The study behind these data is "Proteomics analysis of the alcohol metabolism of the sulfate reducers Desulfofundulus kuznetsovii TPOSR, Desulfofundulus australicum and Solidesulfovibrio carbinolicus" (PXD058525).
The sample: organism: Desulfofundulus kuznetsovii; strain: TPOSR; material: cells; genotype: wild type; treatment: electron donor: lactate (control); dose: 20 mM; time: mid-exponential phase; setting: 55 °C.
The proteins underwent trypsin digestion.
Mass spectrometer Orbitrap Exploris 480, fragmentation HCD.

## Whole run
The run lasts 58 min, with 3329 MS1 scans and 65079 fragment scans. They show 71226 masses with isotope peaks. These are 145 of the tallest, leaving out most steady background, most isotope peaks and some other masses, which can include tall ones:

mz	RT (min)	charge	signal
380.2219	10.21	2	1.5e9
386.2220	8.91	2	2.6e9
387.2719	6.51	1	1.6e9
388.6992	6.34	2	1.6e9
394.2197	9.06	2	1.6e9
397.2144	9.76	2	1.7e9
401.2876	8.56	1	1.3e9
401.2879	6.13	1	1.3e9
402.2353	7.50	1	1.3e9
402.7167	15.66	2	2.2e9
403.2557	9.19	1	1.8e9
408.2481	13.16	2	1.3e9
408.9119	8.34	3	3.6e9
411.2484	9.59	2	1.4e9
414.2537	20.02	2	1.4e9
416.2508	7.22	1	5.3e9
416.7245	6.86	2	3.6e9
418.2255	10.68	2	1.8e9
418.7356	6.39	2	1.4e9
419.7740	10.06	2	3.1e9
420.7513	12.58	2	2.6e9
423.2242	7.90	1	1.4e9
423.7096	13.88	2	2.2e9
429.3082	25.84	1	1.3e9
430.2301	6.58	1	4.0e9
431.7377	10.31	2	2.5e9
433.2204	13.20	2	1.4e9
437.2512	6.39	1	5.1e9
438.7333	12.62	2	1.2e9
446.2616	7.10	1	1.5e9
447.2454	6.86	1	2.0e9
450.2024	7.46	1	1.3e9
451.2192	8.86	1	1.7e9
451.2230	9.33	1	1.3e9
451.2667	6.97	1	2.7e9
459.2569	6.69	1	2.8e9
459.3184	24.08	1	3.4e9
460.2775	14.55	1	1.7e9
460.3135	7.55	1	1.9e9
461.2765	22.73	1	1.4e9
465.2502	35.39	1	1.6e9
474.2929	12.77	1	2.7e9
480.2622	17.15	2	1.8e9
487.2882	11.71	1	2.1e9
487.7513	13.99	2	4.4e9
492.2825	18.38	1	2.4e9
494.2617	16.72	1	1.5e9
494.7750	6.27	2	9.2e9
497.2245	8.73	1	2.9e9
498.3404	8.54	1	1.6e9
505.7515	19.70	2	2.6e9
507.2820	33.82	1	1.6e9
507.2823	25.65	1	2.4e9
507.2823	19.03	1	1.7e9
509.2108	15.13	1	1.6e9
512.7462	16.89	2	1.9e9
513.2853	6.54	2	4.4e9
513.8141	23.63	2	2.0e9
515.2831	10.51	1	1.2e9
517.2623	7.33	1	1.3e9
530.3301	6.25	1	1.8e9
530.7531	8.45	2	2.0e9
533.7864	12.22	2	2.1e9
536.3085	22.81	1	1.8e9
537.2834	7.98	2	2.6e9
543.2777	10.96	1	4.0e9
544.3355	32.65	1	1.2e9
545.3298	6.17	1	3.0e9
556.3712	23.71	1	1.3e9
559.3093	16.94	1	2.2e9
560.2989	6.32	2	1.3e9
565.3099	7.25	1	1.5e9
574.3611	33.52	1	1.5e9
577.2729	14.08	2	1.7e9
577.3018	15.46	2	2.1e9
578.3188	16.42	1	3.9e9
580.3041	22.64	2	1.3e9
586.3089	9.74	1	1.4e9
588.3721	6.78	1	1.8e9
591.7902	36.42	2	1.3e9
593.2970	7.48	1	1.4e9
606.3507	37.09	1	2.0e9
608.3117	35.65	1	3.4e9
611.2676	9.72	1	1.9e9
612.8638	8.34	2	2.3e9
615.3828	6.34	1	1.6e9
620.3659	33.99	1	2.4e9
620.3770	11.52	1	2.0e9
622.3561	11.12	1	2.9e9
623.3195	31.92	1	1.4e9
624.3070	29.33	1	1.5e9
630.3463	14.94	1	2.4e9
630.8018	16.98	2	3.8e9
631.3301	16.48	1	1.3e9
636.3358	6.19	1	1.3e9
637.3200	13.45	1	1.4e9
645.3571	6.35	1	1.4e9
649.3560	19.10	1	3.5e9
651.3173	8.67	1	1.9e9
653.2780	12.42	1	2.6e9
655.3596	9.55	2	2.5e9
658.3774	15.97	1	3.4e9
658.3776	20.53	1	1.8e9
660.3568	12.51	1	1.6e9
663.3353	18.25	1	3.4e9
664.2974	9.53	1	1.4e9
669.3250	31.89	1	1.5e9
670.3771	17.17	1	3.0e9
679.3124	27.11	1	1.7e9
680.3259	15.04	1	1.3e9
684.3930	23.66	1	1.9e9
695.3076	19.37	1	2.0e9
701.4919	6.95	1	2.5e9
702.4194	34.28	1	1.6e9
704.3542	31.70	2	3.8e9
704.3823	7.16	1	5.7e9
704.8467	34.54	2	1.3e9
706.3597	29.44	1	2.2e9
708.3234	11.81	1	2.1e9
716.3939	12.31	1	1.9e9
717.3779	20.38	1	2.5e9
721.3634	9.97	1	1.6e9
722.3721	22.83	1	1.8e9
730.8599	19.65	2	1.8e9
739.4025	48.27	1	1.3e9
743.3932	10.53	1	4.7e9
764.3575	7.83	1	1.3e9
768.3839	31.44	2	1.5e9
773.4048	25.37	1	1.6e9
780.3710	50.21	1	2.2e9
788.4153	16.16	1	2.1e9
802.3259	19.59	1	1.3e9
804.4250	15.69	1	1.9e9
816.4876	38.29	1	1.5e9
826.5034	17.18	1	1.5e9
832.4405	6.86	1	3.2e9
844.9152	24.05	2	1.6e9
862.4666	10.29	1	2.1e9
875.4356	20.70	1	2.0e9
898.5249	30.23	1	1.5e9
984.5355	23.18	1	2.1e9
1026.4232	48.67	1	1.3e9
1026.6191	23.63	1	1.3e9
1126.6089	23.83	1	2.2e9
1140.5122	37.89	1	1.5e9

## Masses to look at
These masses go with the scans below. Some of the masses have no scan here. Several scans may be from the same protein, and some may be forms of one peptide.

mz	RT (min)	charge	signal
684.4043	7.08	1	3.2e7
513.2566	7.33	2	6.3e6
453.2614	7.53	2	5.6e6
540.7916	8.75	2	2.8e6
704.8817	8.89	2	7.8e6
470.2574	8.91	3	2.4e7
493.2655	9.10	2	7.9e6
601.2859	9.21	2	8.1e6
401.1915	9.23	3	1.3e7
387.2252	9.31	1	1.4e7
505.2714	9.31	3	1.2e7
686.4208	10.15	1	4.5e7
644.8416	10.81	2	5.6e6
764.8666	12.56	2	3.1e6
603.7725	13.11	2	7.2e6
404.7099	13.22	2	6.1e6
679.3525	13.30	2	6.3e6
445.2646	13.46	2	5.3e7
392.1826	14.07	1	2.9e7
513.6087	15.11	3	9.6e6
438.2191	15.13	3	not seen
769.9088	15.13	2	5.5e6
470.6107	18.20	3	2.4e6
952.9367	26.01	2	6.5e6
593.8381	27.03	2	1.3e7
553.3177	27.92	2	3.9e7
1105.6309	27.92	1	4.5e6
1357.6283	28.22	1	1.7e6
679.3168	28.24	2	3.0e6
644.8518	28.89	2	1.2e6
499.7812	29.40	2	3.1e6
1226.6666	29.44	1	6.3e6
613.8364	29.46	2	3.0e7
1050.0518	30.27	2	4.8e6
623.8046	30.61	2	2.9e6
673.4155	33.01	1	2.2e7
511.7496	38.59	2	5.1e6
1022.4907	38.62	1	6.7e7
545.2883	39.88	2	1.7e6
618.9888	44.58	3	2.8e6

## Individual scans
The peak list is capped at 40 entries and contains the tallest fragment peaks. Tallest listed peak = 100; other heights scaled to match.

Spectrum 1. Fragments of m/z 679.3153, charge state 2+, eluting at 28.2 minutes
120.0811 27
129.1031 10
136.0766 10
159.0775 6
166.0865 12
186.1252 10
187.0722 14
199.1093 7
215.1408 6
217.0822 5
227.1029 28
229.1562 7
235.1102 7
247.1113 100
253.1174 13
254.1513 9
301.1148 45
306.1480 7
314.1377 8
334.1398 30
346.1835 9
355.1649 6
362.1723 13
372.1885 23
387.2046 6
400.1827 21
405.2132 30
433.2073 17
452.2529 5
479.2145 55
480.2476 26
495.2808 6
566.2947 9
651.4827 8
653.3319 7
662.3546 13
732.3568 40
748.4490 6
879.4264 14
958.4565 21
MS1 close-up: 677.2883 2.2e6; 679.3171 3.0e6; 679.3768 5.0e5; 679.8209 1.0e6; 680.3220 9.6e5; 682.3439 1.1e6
Identified fragments:
mz,ion
479.2145,y4
301.1148,b3
732.3568,y7
120.0811,imm F
480.2476,int PEPGV
372.1885,a4
958.4565,y9
400.1827,b4
879.4264,b9
187.0722,b2
253.1174,y2
166.0865,y1
254.1513,int PGV
314.1377,int PES
235.1102,y2-H2O
159.0775,a2
Peptide matches:
1. GENVPEPGVPESF [90%]

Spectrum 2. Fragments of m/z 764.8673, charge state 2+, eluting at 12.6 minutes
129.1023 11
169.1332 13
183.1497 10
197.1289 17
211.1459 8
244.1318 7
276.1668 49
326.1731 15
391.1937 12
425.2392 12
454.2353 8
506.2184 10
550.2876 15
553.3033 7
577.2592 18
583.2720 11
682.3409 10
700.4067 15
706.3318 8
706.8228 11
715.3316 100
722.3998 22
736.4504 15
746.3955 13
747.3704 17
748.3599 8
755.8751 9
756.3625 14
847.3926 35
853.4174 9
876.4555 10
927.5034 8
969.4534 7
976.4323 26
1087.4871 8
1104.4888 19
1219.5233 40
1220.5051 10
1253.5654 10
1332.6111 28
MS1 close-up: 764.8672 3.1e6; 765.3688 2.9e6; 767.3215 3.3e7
Identified fragments:
mz,ion
715.3316,y13++
276.1668,y2
1219.5233,y11
847.3926,y8
1332.6111,y12
976.4323,y9
1104.4888,y10
577.2592,y5
197.1289,b2
326.1731,int PLD
169.1332,a2
391.1937,y3
425.2392,b4
583.2720,int PLDQE
706.8228,y13-NH3++
1253.5654,b12
183.1497,int PL-CO
506.2184,y4
682.3409,b6
211.1459,int PL
706.3318,y13-H2O++
553.3033,b5
Peptide matches:
1. VPLDQEGNVADDTR [99%]

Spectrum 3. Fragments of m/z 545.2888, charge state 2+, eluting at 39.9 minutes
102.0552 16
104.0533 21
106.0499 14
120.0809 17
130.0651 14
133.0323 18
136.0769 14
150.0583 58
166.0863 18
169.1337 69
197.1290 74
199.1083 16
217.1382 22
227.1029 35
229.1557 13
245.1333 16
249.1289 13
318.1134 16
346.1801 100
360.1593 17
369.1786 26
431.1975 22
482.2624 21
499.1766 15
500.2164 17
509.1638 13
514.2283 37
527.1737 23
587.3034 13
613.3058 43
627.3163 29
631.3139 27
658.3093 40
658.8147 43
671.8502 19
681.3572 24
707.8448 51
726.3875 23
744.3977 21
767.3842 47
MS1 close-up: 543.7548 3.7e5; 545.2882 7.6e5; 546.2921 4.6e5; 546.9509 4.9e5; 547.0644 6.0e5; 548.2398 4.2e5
Identified fragments:
mz,ion
346.1801,y3
150.0583,y1
613.3058,b6-H2O
631.3139,b6
726.3875,b7-H2O
217.1382,a2
431.1975,b4
744.3977,b7
104.0533,imm M
360.1593,b3
318.1134,int MDA
245.1333,b2
249.1289,y2
Peptide matches:
1. IMDAVTIPVM [99%]

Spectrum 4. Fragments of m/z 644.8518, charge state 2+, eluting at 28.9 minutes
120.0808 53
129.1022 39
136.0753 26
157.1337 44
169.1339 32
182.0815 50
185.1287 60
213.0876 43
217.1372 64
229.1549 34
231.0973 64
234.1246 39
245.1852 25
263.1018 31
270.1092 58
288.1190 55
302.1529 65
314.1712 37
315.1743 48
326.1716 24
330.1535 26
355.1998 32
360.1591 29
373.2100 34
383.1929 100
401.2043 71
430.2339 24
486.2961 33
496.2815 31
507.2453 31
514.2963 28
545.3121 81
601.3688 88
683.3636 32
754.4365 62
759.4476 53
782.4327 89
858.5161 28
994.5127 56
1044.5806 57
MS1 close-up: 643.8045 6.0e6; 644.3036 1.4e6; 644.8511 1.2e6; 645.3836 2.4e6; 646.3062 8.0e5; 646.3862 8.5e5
Identified fragments:
mz,ion
545.3121,y5
217.1372,a2
1044.5806,y10
759.4476,y7
129.1022,y1-H2O
360.1591,b3
858.5161,y8
Peptide matches:
1. IMDAVTIPVMAK [90%]

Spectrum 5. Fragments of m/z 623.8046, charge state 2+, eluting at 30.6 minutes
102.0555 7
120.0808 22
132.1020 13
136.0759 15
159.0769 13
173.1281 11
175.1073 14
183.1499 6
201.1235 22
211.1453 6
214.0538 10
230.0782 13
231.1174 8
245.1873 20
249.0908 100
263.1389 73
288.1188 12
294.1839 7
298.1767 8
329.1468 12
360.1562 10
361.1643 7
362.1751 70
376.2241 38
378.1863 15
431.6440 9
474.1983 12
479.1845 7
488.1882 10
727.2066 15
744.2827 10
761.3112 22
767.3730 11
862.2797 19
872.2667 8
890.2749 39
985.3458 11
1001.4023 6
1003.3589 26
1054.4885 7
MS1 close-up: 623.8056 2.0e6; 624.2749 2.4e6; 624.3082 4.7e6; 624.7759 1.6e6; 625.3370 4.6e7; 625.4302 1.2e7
Identified fragments:
mz,ion
761.3112,b7
120.0808,imm F
175.1073,y2
159.0769,b2
288.1188,b3
744.2827,b7-NH3
102.0555,imm E
1054.4885,b10-H2O
Peptide matches:
1. TGEPFDNPITVG [80%]

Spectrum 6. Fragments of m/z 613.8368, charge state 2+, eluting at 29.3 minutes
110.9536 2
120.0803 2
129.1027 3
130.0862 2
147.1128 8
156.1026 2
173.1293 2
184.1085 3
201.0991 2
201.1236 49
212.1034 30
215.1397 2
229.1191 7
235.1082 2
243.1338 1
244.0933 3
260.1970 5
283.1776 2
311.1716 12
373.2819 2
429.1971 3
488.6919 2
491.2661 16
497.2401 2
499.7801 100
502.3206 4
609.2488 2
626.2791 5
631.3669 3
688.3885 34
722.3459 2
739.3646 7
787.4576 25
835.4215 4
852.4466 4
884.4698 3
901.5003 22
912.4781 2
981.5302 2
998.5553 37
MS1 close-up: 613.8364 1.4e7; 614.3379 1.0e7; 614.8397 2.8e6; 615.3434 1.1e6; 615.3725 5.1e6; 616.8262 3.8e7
Identified fragments:
mz,ion
499.7801,y9++
201.1236,a2
998.5553,y9
688.3885,y6
212.1034,int PN
787.4576,y7
901.5003,y8
491.2661,y9-NH3++
311.1716,int PNV
147.1128,y1
229.1191,b2
626.2791,int PNVGEE
260.1970,y2
502.3206,y4
184.1085,int PN-CO
884.4698,y8-NH3
129.1027,y1-H2O
631.3669,y5
429.1971,int GEEI
130.0862,y1-NH3
373.2819,y3
497.2401,int PNVGE
215.1397,int EI-CO
981.5302,y9-NH3
243.1338,int EI
Peptide matches:
1. DIPNVGEEILK [99%]

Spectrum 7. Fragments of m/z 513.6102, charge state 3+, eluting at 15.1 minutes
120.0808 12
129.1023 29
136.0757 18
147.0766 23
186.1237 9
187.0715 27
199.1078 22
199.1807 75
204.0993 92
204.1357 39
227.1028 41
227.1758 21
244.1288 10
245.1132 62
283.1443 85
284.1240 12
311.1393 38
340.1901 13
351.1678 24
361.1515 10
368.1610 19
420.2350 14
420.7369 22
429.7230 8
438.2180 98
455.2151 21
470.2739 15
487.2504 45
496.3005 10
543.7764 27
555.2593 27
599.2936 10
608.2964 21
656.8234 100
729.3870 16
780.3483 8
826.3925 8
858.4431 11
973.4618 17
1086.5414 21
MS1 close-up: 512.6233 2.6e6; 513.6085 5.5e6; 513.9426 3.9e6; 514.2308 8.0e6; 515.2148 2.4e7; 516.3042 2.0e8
Identified fragments:
mz,ion
656.8234,y13++
438.2180,y13+++
199.1807,a2
487.2504,y5
204.1357,y2
129.1023,y1-H2O
543.7764,y11++
608.2964,y12++
1086.5414,y11
227.1758,b2
455.2151,int PELD
973.4618,y10
729.3870,y8
340.1901,int LPE
284.1240,int PAD
858.4431,y9
244.1288,y5++
599.2936,y12-H2O++
186.1237,y2-H2O
429.7230,y9++
Peptide matches:
1. LLPELDEGGKPADGK [99%]

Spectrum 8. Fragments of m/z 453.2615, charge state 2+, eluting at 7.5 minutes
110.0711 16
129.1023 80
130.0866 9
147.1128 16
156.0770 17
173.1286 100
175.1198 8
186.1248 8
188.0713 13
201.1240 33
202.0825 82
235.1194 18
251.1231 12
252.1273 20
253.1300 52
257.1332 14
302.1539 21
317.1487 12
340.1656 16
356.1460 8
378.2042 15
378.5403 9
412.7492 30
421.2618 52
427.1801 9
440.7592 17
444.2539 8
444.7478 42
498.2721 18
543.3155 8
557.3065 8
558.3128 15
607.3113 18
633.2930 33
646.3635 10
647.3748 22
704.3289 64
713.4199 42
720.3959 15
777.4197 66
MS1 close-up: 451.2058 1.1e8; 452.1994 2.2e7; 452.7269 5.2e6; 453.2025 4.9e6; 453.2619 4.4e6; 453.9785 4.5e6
Identified fragments:
mz,ion
129.1023,y1-H2O
777.4197,y7
421.2618,p-CH4SO++
444.7478,p-NH3++
713.4199,y7-CH4SO
607.3113,y5
147.1128,y1
720.3959,y6
130.0866,y1-NH3
444.2539,p-H2O++
543.3155,y5-CH4SO
186.1248,b2
Peptide matches:
1. KGLAEM(ox)LK [99%]

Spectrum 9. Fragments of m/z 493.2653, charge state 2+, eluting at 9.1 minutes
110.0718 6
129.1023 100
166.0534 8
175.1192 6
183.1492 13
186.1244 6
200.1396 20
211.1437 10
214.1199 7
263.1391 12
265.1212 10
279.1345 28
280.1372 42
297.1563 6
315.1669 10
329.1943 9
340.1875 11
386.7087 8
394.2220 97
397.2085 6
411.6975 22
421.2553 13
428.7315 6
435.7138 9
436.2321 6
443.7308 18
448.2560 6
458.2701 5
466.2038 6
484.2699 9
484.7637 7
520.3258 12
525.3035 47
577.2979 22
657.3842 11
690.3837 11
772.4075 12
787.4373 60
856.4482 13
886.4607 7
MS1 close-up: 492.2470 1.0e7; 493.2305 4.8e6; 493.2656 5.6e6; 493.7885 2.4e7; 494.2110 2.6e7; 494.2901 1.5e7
Identified fragments:
mz,ion
443.7308,y7++
421.2553,y3
520.3258,y4
772.4075,y6
657.3842,y5
329.1943,y5++
386.7087,y6++
886.4607,y7
214.1199,b2
397.2085,b7-H2O++
175.1192,y1
466.2038,b4
110.0718,imm H
186.1244,a2
Peptide matches:
1. VNDHVFVR [99%]

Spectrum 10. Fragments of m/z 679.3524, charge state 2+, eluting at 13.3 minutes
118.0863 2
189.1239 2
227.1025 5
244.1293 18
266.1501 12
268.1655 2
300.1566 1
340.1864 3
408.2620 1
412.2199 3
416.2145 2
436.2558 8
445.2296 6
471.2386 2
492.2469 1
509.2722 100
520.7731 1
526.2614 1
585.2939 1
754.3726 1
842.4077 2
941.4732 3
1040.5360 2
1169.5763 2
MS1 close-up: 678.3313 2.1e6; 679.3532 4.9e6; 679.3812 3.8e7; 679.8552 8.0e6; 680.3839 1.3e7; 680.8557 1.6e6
Identified fragments:
mz,ion
941.4732,b10
471.2386,b10++
189.1239,y2
118.0863,y1
1040.5360,b11
416.2145,b4
1169.5763,b12
842.4077,b9
585.2939,b12++
520.7731,b11++
300.1566,y3-H2O
Peptide matches:
1. TKGEPGTGNVVEAV [90%]

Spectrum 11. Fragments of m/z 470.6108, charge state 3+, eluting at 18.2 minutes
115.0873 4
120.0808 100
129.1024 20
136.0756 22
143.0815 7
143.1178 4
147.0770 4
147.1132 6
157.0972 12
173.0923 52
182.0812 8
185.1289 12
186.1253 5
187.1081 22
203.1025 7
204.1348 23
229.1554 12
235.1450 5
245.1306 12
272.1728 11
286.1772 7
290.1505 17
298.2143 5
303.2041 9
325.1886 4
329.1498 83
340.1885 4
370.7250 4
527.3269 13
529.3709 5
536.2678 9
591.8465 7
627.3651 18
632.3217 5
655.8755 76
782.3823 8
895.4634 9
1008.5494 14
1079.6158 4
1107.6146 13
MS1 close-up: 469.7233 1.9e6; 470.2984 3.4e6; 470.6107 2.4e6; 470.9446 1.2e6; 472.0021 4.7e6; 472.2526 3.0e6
Identified fragments:
mz,ion
655.8755,y13++
204.1348,y2
187.1081,y2-NH3
129.1024,a2
627.3651,y12++
1107.6146,b11
527.3269,y10++
157.0972,b2
303.2041,y3
286.1772,y3-NH3
591.8465,y11++
147.1132,y1
529.3709,y5
186.1253,y2-H2O
1079.6158,a11
Peptide matches:
1. VGAEVRPGDILVGK [99%]

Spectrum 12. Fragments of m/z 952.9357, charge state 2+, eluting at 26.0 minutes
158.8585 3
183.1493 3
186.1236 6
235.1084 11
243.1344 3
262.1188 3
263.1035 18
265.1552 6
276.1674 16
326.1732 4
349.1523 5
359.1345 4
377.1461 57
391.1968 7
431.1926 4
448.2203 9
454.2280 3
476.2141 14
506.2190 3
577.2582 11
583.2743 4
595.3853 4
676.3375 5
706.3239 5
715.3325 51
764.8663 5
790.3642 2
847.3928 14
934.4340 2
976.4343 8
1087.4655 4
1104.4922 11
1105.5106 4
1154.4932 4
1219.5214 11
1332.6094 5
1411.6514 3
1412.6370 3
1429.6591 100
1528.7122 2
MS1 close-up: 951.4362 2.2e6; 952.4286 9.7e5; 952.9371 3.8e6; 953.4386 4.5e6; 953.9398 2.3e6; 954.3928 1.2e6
Relative to scan 2, this peptide measures about 376.14 Da heavier. Shared peaks include that scan's y4, y5, y8, y9, y10, y11, y12 and y13++.
Identified fragments:
mz,ion
1429.6591,y13
377.1461,b3
715.3325,y13++
263.1035,b2
276.1674,y2
476.2141,b4
847.3928,y8
1104.4922,y10
1219.5214,y11
577.2582,y5
235.1084,a2
448.2203,a4
976.4343,y9
391.1968,y3
349.1523,a3
706.3239,y13-H2O++
764.8663,y14++
1332.6094,y12
583.2743,int PLDQE
359.1345,b3-H2O
1087.4655,y10-NH3
326.1732,int PLD
1412.6370,y13-NH3
506.2190,y4
1411.6514,y13-H2O
454.2280,int PLDQ
262.1188,int FN
790.3642,y7
Peptide matches:
1. DFNVPLDQEGNVADDTR [99%]

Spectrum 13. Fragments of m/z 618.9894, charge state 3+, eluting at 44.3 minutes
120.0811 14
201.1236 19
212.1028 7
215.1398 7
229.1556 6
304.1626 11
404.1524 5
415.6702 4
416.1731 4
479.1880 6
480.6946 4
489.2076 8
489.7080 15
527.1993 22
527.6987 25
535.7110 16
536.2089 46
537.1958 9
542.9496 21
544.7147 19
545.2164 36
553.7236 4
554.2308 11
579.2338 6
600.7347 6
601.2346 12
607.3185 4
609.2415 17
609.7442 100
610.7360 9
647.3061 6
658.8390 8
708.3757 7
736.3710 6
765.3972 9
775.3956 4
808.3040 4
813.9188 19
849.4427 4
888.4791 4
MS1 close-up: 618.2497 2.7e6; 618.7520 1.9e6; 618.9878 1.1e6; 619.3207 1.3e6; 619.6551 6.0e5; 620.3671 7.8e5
Against scan 6, the neutral mass is about 628.29 Da heavier. Moved by the same mass, divided by the ion's charge: scan 6's y1 to 775.3956 (y6 here), y2 to 888.4791 (y7 here), y9++ to 813.9188 (y14++ here).
Identified fragments:
mz,ion
542.9496,y14+++
201.1236,a2
813.9188,y14++
304.1626,y2
765.3972,y13++
658.8390,y11++
708.3757,y12++
647.3061,y5
775.3956,y6
888.4791,y7
Peptide matches:
1. DIPNVGEEILKDLDER [99%]

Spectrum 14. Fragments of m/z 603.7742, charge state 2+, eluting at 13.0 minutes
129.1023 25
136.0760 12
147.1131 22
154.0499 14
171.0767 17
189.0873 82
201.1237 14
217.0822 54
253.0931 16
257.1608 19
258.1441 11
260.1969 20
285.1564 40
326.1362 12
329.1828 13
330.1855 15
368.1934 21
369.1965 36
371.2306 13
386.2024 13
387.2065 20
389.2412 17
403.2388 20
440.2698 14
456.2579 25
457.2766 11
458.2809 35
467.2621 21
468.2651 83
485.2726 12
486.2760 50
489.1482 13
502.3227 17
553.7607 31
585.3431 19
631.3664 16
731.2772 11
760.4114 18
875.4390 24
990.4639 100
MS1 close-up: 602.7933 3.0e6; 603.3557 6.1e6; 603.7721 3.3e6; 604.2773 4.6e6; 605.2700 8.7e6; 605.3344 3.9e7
Identified fragments:
mz,ion
990.4639,y8
189.0873,a2
217.0822,b2
129.1023,y1-H2O
875.4390,y7
147.1131,y1
260.1969,y2
760.4114,y6
389.2412,y3
502.3227,y4
631.3664,y5
489.1482,int EDDE
371.2306,y3-H2O
Peptide matches:
1. SEDDEEIEIK [99%]

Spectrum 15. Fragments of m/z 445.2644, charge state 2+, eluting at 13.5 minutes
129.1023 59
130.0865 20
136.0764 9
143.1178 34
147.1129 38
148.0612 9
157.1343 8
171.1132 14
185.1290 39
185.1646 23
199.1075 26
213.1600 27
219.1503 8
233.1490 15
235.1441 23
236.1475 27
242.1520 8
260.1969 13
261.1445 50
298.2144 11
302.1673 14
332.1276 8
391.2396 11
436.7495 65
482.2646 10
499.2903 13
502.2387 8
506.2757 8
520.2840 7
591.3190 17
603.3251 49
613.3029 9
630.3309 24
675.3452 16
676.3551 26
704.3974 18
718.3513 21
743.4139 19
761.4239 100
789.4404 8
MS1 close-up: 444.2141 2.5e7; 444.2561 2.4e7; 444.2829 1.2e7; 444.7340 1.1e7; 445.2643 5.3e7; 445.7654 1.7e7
Against scan 8, the neutral mass is about 15.99 Da lighter. Recurring here: scan 8's y1. Moved by the same mass: that scan's y5 to 591.3190, y6 to 704.3974, y7 to 761.4239.
Identified fragments:
mz,ion
761.4239,y7
436.7495,p-NH3++
129.1023,y1-H2O
147.1129,y1
630.3309,b6
130.0865,y1-NH3
743.4139,b7
704.3974,y6
591.3190,y5
260.1969,y2
499.2903,b5
391.2396,y3
482.2646,b5-NH3
613.3029,b6-NH3
332.1276,int AEM
242.1520,int GLA
520.2840,y4
Peptide matches:
1. KGLAEMLK [99%]

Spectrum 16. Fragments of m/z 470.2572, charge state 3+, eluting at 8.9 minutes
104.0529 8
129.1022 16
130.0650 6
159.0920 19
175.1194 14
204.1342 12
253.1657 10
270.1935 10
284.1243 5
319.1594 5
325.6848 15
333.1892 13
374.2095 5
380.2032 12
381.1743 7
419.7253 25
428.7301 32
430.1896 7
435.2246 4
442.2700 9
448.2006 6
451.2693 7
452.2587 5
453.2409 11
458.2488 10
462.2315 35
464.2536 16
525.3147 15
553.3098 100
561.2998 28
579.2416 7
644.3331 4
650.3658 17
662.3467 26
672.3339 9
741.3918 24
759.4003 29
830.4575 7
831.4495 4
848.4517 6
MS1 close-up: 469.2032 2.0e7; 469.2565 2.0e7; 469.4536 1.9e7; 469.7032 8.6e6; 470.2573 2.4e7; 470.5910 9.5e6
Identified fragments:
mz,ion
553.3098,b5
462.2315,y4
428.7301,y8++
759.4003,y7
561.2998,y5
662.3467,y6
419.7253,y8-H2O++
741.3918,y7-H2O
650.3658,b6
464.2536,p-H2O+++
325.6848,b6++
525.3147,a5
175.1194,y1
333.1892,y3
380.2032,y7++
270.1935,b2
253.1657,b2-NH3
830.4575,b8-H2O
381.1743,int PGEP
284.1243,int PGE
374.2095,b7++
644.3331,y6-H2O
Peptide matches:
1. LRPGEPPTVESAR [99%]

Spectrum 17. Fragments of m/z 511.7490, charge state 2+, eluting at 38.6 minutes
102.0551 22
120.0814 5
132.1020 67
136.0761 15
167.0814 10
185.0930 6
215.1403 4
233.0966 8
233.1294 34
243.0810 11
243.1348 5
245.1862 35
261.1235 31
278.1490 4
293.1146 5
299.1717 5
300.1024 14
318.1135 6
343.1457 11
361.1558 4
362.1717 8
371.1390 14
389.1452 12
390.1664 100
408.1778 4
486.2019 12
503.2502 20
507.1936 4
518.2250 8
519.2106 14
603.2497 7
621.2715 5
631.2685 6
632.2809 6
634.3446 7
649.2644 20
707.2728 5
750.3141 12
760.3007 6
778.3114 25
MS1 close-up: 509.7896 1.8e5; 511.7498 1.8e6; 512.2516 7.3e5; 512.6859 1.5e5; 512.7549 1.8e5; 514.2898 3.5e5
Identified fragments:
mz,ion
390.1664,int PYE
132.1020,y1
245.1862,y2
233.1294,int PY-CO
261.1235,int PY
778.3114,b7
102.0551,a1
649.2644,b6
503.2502,int PYEL
136.0761,imm Y
300.1024,b3-H2O
371.1390,b4-H2O
750.3141,a7
389.1452,b4
486.2019,b5
243.0810,b2-H2O
233.0966,a2
634.3446,y5
318.1135,b3
760.3007,b7-H2O
293.1146,int YE
243.1348,int EL
621.2715,a6
361.1558,a4
215.1403,int EL-CO
Peptide matches:
1. EMGAPYELL [99%]

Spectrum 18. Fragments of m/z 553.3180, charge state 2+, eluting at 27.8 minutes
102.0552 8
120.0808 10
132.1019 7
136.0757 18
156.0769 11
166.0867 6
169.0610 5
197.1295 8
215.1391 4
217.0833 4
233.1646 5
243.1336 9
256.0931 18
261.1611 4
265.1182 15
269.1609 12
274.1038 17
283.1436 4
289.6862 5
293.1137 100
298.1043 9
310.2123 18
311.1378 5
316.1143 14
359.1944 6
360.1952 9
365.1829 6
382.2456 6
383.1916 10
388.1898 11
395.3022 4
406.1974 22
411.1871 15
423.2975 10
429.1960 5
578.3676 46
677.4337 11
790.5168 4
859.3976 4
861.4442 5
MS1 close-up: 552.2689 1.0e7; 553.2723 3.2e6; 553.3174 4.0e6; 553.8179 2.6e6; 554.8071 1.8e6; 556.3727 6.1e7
Identified fragments:
mz,ion
578.3676,y5
310.2123,int LVP
411.1871,b4-H2O
316.1143,b3
269.1609,y2
156.0769,y1
677.4337,y6
423.2975,int PVII
298.1043,b3-H2O
102.0552,a1
382.2456,y3
289.6862,y5++
169.0610,b2-H2O
429.1960,b4
790.5168,y7
Peptide matches:
1. EGELVPVIIH [99%]

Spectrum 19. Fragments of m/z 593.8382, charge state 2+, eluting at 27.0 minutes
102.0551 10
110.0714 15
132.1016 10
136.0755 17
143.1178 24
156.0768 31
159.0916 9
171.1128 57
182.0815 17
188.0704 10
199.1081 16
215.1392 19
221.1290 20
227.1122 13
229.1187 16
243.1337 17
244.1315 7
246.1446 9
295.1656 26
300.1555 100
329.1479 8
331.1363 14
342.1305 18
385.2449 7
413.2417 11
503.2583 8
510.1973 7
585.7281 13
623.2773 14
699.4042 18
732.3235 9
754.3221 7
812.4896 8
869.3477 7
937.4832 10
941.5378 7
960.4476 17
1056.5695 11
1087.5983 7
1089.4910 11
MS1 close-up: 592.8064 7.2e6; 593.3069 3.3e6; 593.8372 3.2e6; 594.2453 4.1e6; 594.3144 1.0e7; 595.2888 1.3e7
Identified fragments:
mz,ion
699.4042,b7
229.1187,y2-NH3
102.0551,imm E
132.1016,y1
246.1446,y2
812.4896,b8
941.5378,b9
1087.5983,y10
Peptide matches:
1. VSDKIGVIENL [90%]

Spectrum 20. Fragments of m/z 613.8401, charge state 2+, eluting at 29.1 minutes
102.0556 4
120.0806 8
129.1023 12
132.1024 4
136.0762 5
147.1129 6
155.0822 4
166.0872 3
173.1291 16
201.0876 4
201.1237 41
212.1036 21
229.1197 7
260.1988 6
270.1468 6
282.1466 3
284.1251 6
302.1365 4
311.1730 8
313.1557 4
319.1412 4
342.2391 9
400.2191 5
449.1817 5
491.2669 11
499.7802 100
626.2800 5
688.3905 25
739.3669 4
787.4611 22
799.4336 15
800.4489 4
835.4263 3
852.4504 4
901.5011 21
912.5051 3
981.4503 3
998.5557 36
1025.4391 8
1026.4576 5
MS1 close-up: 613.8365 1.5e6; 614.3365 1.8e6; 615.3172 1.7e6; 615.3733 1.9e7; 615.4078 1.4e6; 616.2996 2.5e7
Same precursor as scan 6 and at about the same time. Recurring here: that scan's b2, y1, y2, y6, y7, y8, y9 and y9++.
Identified fragments:
mz,ion
499.7802,y9++
201.1237,a2
998.5557,y9
688.3905,y6
787.4611,y7
212.1036,int PN
901.5011,y8
129.1023,y1-H2O
491.2669,y9-NH3++
311.1730,int PNV
229.1197,b2
260.1988,y2
147.1129,y1
626.2800,int PNVGEE
102.0556,imm E
Peptide matches:
1. DIPNVGEEILK [85%]

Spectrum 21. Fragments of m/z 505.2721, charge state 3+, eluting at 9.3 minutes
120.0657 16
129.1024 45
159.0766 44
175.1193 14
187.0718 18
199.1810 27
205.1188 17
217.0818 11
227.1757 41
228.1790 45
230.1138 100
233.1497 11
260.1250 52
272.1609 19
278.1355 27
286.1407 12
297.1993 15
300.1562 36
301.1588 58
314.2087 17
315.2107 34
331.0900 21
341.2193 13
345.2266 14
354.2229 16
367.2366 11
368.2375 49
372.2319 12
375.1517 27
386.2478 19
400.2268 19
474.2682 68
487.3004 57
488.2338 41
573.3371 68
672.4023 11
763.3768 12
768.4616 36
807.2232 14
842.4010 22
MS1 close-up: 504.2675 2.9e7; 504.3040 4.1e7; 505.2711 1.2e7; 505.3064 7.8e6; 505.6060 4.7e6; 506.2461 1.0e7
Identified fragments:
mz,ion
474.2682,y4
573.3371,y5
842.4010,b9
345.2266,y3
175.1193,y1
672.4023,y6
Peptide matches:
1. TKGEPGTGNVVEAVR [90%]

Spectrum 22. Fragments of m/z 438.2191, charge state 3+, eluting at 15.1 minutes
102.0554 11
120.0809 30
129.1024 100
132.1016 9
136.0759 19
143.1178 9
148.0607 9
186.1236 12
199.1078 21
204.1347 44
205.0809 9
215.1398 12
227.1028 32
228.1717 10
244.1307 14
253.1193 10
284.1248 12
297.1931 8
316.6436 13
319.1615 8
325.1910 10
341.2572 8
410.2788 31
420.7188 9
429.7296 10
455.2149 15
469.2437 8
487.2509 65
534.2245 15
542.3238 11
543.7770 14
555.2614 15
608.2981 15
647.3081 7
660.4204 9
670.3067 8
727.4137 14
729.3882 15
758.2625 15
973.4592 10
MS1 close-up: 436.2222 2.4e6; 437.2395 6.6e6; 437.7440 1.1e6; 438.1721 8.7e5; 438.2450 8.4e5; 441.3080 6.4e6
Against scan 7, the neutral mass is about 226.17 Da lighter. Recurring here: that scan's y2, y5, y5++, y8, y10, y11++ and y12++.
Identified fragments:
mz,ion
129.1024,y1-H2O
487.2509,y5
204.1347,y2
227.1028,b2
199.1078,a2
608.2981,y12++
729.3882,y8
555.2614,b11++
455.2149,b4
543.7770,y11++
244.1307,y5++
186.1236,y2-H2O
284.1248,int PAD
102.0554,imm E
973.4592,y10
420.7188,y9-H2O++
297.1931,int KPA
319.1615,y3
469.2437,y5-H2O
Peptide matches:
1. PELDEGGKPADGK [99%]

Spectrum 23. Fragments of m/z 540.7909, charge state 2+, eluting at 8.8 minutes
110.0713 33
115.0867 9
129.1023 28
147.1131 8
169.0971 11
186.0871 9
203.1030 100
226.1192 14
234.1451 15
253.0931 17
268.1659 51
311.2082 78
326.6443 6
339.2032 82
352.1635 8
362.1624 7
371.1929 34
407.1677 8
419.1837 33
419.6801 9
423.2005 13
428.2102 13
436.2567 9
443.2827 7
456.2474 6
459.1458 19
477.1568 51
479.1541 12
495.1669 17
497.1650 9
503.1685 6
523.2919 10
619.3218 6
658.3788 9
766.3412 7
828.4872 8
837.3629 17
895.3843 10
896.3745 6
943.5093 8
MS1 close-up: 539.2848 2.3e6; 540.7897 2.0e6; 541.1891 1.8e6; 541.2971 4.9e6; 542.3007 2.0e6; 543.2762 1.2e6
Identified fragments:
mz,ion
110.0713,imm H
129.1023,y1-H2O
253.0931,b2
234.1451,y2
423.2005,b4
658.3788,y6
943.5093,y9
147.1131,y1
352.1635,b3
828.4872,y8
619.3218,b6
Peptide matches:
1. HDVAPVLDSK [95%]

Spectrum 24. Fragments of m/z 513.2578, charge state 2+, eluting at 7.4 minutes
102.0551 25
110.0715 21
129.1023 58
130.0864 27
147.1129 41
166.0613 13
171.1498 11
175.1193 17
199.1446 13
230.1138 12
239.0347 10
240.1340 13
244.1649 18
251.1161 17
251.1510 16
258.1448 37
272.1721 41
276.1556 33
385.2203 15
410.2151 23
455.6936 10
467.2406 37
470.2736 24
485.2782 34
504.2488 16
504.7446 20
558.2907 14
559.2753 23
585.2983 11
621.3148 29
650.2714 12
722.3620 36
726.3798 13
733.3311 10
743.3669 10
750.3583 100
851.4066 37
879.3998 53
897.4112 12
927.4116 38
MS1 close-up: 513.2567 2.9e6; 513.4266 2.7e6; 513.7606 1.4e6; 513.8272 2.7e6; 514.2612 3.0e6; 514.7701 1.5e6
Identified fragments:
mz,ion
750.3583,b6
129.1023,y1-H2O
879.3998,b7
147.1129,y1
851.4066,a7
258.1448,y2-H2O
467.2406,b3
722.3620,a6
276.1556,y2
621.3148,b5
130.0864,y1-NH3
102.0551,imm E
559.2753,y5
504.7446,p-NH3++
504.2488,p-H2O++
733.3311,b6-NH3
Peptide matches:
1. RFYPGEEK [98%]

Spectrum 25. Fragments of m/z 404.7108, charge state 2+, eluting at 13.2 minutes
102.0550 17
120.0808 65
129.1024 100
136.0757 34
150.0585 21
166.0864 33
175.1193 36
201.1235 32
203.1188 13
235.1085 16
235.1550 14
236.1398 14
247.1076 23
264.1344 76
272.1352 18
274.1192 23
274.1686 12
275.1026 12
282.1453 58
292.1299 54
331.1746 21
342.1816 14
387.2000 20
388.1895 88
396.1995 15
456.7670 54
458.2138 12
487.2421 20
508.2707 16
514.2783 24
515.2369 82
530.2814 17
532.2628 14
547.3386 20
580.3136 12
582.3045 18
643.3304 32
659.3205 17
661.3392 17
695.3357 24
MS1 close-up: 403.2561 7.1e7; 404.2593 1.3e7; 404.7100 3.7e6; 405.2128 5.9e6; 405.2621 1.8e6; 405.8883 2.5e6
Identified fragments: none made
Peptide matches: not identified

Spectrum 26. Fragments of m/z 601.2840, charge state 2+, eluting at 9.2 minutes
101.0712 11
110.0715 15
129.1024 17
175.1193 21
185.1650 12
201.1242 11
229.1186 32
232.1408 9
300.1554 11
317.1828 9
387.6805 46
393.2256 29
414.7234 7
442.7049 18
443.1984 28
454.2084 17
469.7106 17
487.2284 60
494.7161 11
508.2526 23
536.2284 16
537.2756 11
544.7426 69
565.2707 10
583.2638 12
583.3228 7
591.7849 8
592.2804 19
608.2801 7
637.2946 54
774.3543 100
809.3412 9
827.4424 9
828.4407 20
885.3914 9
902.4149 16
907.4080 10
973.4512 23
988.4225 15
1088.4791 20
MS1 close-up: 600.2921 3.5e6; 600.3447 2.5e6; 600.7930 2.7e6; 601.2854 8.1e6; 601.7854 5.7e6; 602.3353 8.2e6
Identified fragments:
mz,ion
774.3543,y6
544.7426,y9++
487.2284,y8++
637.2946,y5
387.6805,y6++
229.1186,b2
393.2256,y3
443.1984,y7-NH3++
508.2526,y4
973.4512,y8
175.1193,y1
1088.4791,y9
592.2804,p-H2O++
442.7049,y7-H2O++
536.2284,y9-NH3++
902.4149,y7
110.0715,imm H
101.0712,imm Q
537.2756,a5
201.1242,a2
300.1554,b3
565.2707,b5
809.3412,b7
885.3914,y7-NH3
Peptide matches:
1. IDAQHEDAFR [99%]

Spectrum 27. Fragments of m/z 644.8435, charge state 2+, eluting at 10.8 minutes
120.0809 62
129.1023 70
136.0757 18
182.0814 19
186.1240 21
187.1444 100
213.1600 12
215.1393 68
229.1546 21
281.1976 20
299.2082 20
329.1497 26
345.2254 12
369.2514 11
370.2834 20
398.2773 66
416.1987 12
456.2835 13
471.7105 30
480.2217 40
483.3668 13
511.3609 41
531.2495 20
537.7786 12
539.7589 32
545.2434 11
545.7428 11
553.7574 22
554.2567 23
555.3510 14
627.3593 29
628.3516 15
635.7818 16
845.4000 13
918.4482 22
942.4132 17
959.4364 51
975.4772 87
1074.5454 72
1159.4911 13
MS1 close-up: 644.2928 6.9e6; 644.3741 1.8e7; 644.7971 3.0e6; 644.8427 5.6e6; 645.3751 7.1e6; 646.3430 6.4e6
Identified fragments:
mz,ion
187.1444,a2
975.4772,y11
1074.5454,y12
129.1023,y1-H2O
215.1393,b2
918.4482,y10
537.7786,y12++
Peptide matches:
1. TIVGGGDTAAAVEK [60%]

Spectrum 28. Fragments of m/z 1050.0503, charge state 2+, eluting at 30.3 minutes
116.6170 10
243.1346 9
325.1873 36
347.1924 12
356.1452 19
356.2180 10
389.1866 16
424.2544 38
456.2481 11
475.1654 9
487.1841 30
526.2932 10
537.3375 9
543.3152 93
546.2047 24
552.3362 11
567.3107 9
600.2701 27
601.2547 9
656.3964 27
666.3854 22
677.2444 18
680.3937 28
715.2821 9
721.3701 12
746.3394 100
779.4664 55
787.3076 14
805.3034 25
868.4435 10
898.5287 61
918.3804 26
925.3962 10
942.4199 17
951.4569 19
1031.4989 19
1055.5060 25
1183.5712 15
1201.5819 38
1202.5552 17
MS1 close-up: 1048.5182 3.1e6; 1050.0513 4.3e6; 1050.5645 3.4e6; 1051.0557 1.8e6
Identified fragments: none made
Peptide matches: no reliable match

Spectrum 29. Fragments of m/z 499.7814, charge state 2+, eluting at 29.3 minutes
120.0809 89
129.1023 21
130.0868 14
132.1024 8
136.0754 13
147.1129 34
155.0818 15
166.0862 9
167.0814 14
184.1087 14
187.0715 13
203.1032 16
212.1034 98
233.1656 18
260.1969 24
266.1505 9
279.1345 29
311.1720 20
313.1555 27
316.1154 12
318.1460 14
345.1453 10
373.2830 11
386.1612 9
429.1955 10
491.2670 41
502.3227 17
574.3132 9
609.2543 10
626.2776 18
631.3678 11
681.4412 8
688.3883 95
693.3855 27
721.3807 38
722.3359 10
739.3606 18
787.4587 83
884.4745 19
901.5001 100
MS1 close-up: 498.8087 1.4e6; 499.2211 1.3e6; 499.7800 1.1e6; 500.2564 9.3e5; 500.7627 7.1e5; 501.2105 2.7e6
Against scan 6, the neutral mass is about 228.11 Da lighter. Shared peaks include that scan's y1, y2, y3, y4, y5, y6, y7 and y8.
Identified fragments:
mz,ion
901.5001,y8
212.1034,b2
688.3883,y6
787.4587,y7
491.2670,p-NH3++
147.1129,y1
260.1969,y2
129.1023,y1-H2O
311.1720,b3
884.4745,y8-NH3
626.2776,b6
739.3606,b7
502.3227,y4
130.0868,y1-NH3
184.1087,a2
187.0715,int GE
316.1154,int GEE
631.3678,y5
373.2830,y3
429.1955,int GEEI
722.3359,b7-NH3
609.2543,b6-NH3
Peptide matches:
1. PNVGEEILK [99%]

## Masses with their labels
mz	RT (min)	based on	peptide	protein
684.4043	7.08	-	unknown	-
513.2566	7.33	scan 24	RFYPGEEK	pgk
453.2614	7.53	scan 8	KGLAEM(ox)LK	pdxS
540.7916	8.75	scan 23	HDVAPVLDSK	Bacillopeptidase F (A0A1M6LPT4)
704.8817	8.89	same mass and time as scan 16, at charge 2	LRPGEPPTVESAR	rpoB
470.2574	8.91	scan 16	LRPGEPPTVESAR	rpoB
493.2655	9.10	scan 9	VNDHVFVR	rpoB
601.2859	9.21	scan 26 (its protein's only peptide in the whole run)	IDAQHEDAFR	UPF0237 protein SAMN02745219_00113 (A0A1M6AEG9) (rests on one peptide)
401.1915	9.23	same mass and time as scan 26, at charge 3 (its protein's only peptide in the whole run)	IDAQHEDAFR	UPF0237 protein SAMN02745219_00113 (A0A1M6AEG9) (rests on one peptide)
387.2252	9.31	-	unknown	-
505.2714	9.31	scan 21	TKGEPGTGNVVEAVR	pdxS
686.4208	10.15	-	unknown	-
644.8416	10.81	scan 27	TIVGGGDTAAAVEK (uncertain)	pgk, if the peptide is right
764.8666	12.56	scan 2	VPLDQEGNVADDTR	pgk
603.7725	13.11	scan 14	SEDDEEIEIK	rpoB
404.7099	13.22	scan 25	unknown	-
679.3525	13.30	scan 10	TKGEPGTGNVVEAV	pdxS
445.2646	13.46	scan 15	KGLAEMLK	pdxS
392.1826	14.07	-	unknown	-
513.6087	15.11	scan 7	LLPELDEGGKPADGK	Copper transport outer membrane protein, MctB (A0A1M6I6Y3)
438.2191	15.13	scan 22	PELDEGGKPADGK	Copper transport outer membrane protein, MctB (A0A1M6I6Y3)
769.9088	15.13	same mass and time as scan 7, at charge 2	LLPELDEGGKPADGK	Copper transport outer membrane protein, MctB (A0A1M6I6Y3)
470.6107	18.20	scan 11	VGAEVRPGDILVGK	rpoB
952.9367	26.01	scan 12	DFNVPLDQEGNVADDTR	pgk
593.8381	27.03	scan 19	VSDKIGVIENL	pgk
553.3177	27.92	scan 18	EGELVPVIIH	Bacillopeptidase F (A0A1M6LPT4)
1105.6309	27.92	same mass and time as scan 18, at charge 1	EGELVPVIIH	Bacillopeptidase F (A0A1M6LPT4)
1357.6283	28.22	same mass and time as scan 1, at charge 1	GENVPEPGVPESF	rpoB
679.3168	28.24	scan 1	GENVPEPGVPESF	rpoB
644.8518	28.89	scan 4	IMDAVTIPVMAK	pdxS
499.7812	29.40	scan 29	PNVGEEILK	rpoB
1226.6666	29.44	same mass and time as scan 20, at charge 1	DIPNVGEEILK	rpoB
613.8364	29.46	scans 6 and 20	DIPNVGEEILK	rpoB
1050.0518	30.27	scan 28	unknown	-
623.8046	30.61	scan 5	TGEPFDNPITVG (uncertain)	rpoB, if the peptide is right
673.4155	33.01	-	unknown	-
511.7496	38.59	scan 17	EMGAPYELL	pdxS
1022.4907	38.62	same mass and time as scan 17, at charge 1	EMGAPYELL	pdxS
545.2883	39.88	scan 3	IMDAVTIPVM	pdxS
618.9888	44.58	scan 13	DIPNVGEEILKDLDER	rpoB

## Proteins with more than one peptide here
- Scans 1, 6, 9, 11, 13, 14, 16, 20 and 29: 8 peptides of DNA-directed RNA polymerase subunit beta (rpoB, A0A1M6LZP6, Desulfofundulus thermosubterraneus). These scans cover residues 173-180, 237-249, 740-755, 760-773, 1044-1056 and 1074-1083 of its 1151 residues. Scan 5 may belong here too.
- Scans 2, 12, 19 and 24: 4 peptides of Phosphoglycerate kinase (pgk, A0A1M6C497, Desulfofundulus thermosubterraneus). These scans cover residues 20-36, 118-125 and 198-208 of its 395 residues. Scan 27 may belong here too.
- Scans 3, 4, 8, 10, 15, 17 and 21: 6 peptides of Pyridoxal 5'-phosphate synthase subunit PdxS (pdxS, A0A1M6LG50, Desulfofundulus thermosubterraneus). These scans cover residues 11-18, 70-81, 148-162 and 188-196 of its 294 residues.
- Scans 7 and 22: 2 peptides of Copper transport outer membrane protein, MctB (SAMN02745219_02225, A0A1M6I6Y3, Desulfofundulus thermosubterraneus). These scans cover residues 284-298 of its 309 residues.
- Scans 18 and 23: 2 peptides of Bacillopeptidase F (SAMN02745219_03208, A0A1M6LPT4, Desulfofundulus thermosubterraneus). These scans cover residues 56-65 and 75-84 of its 1304 residues.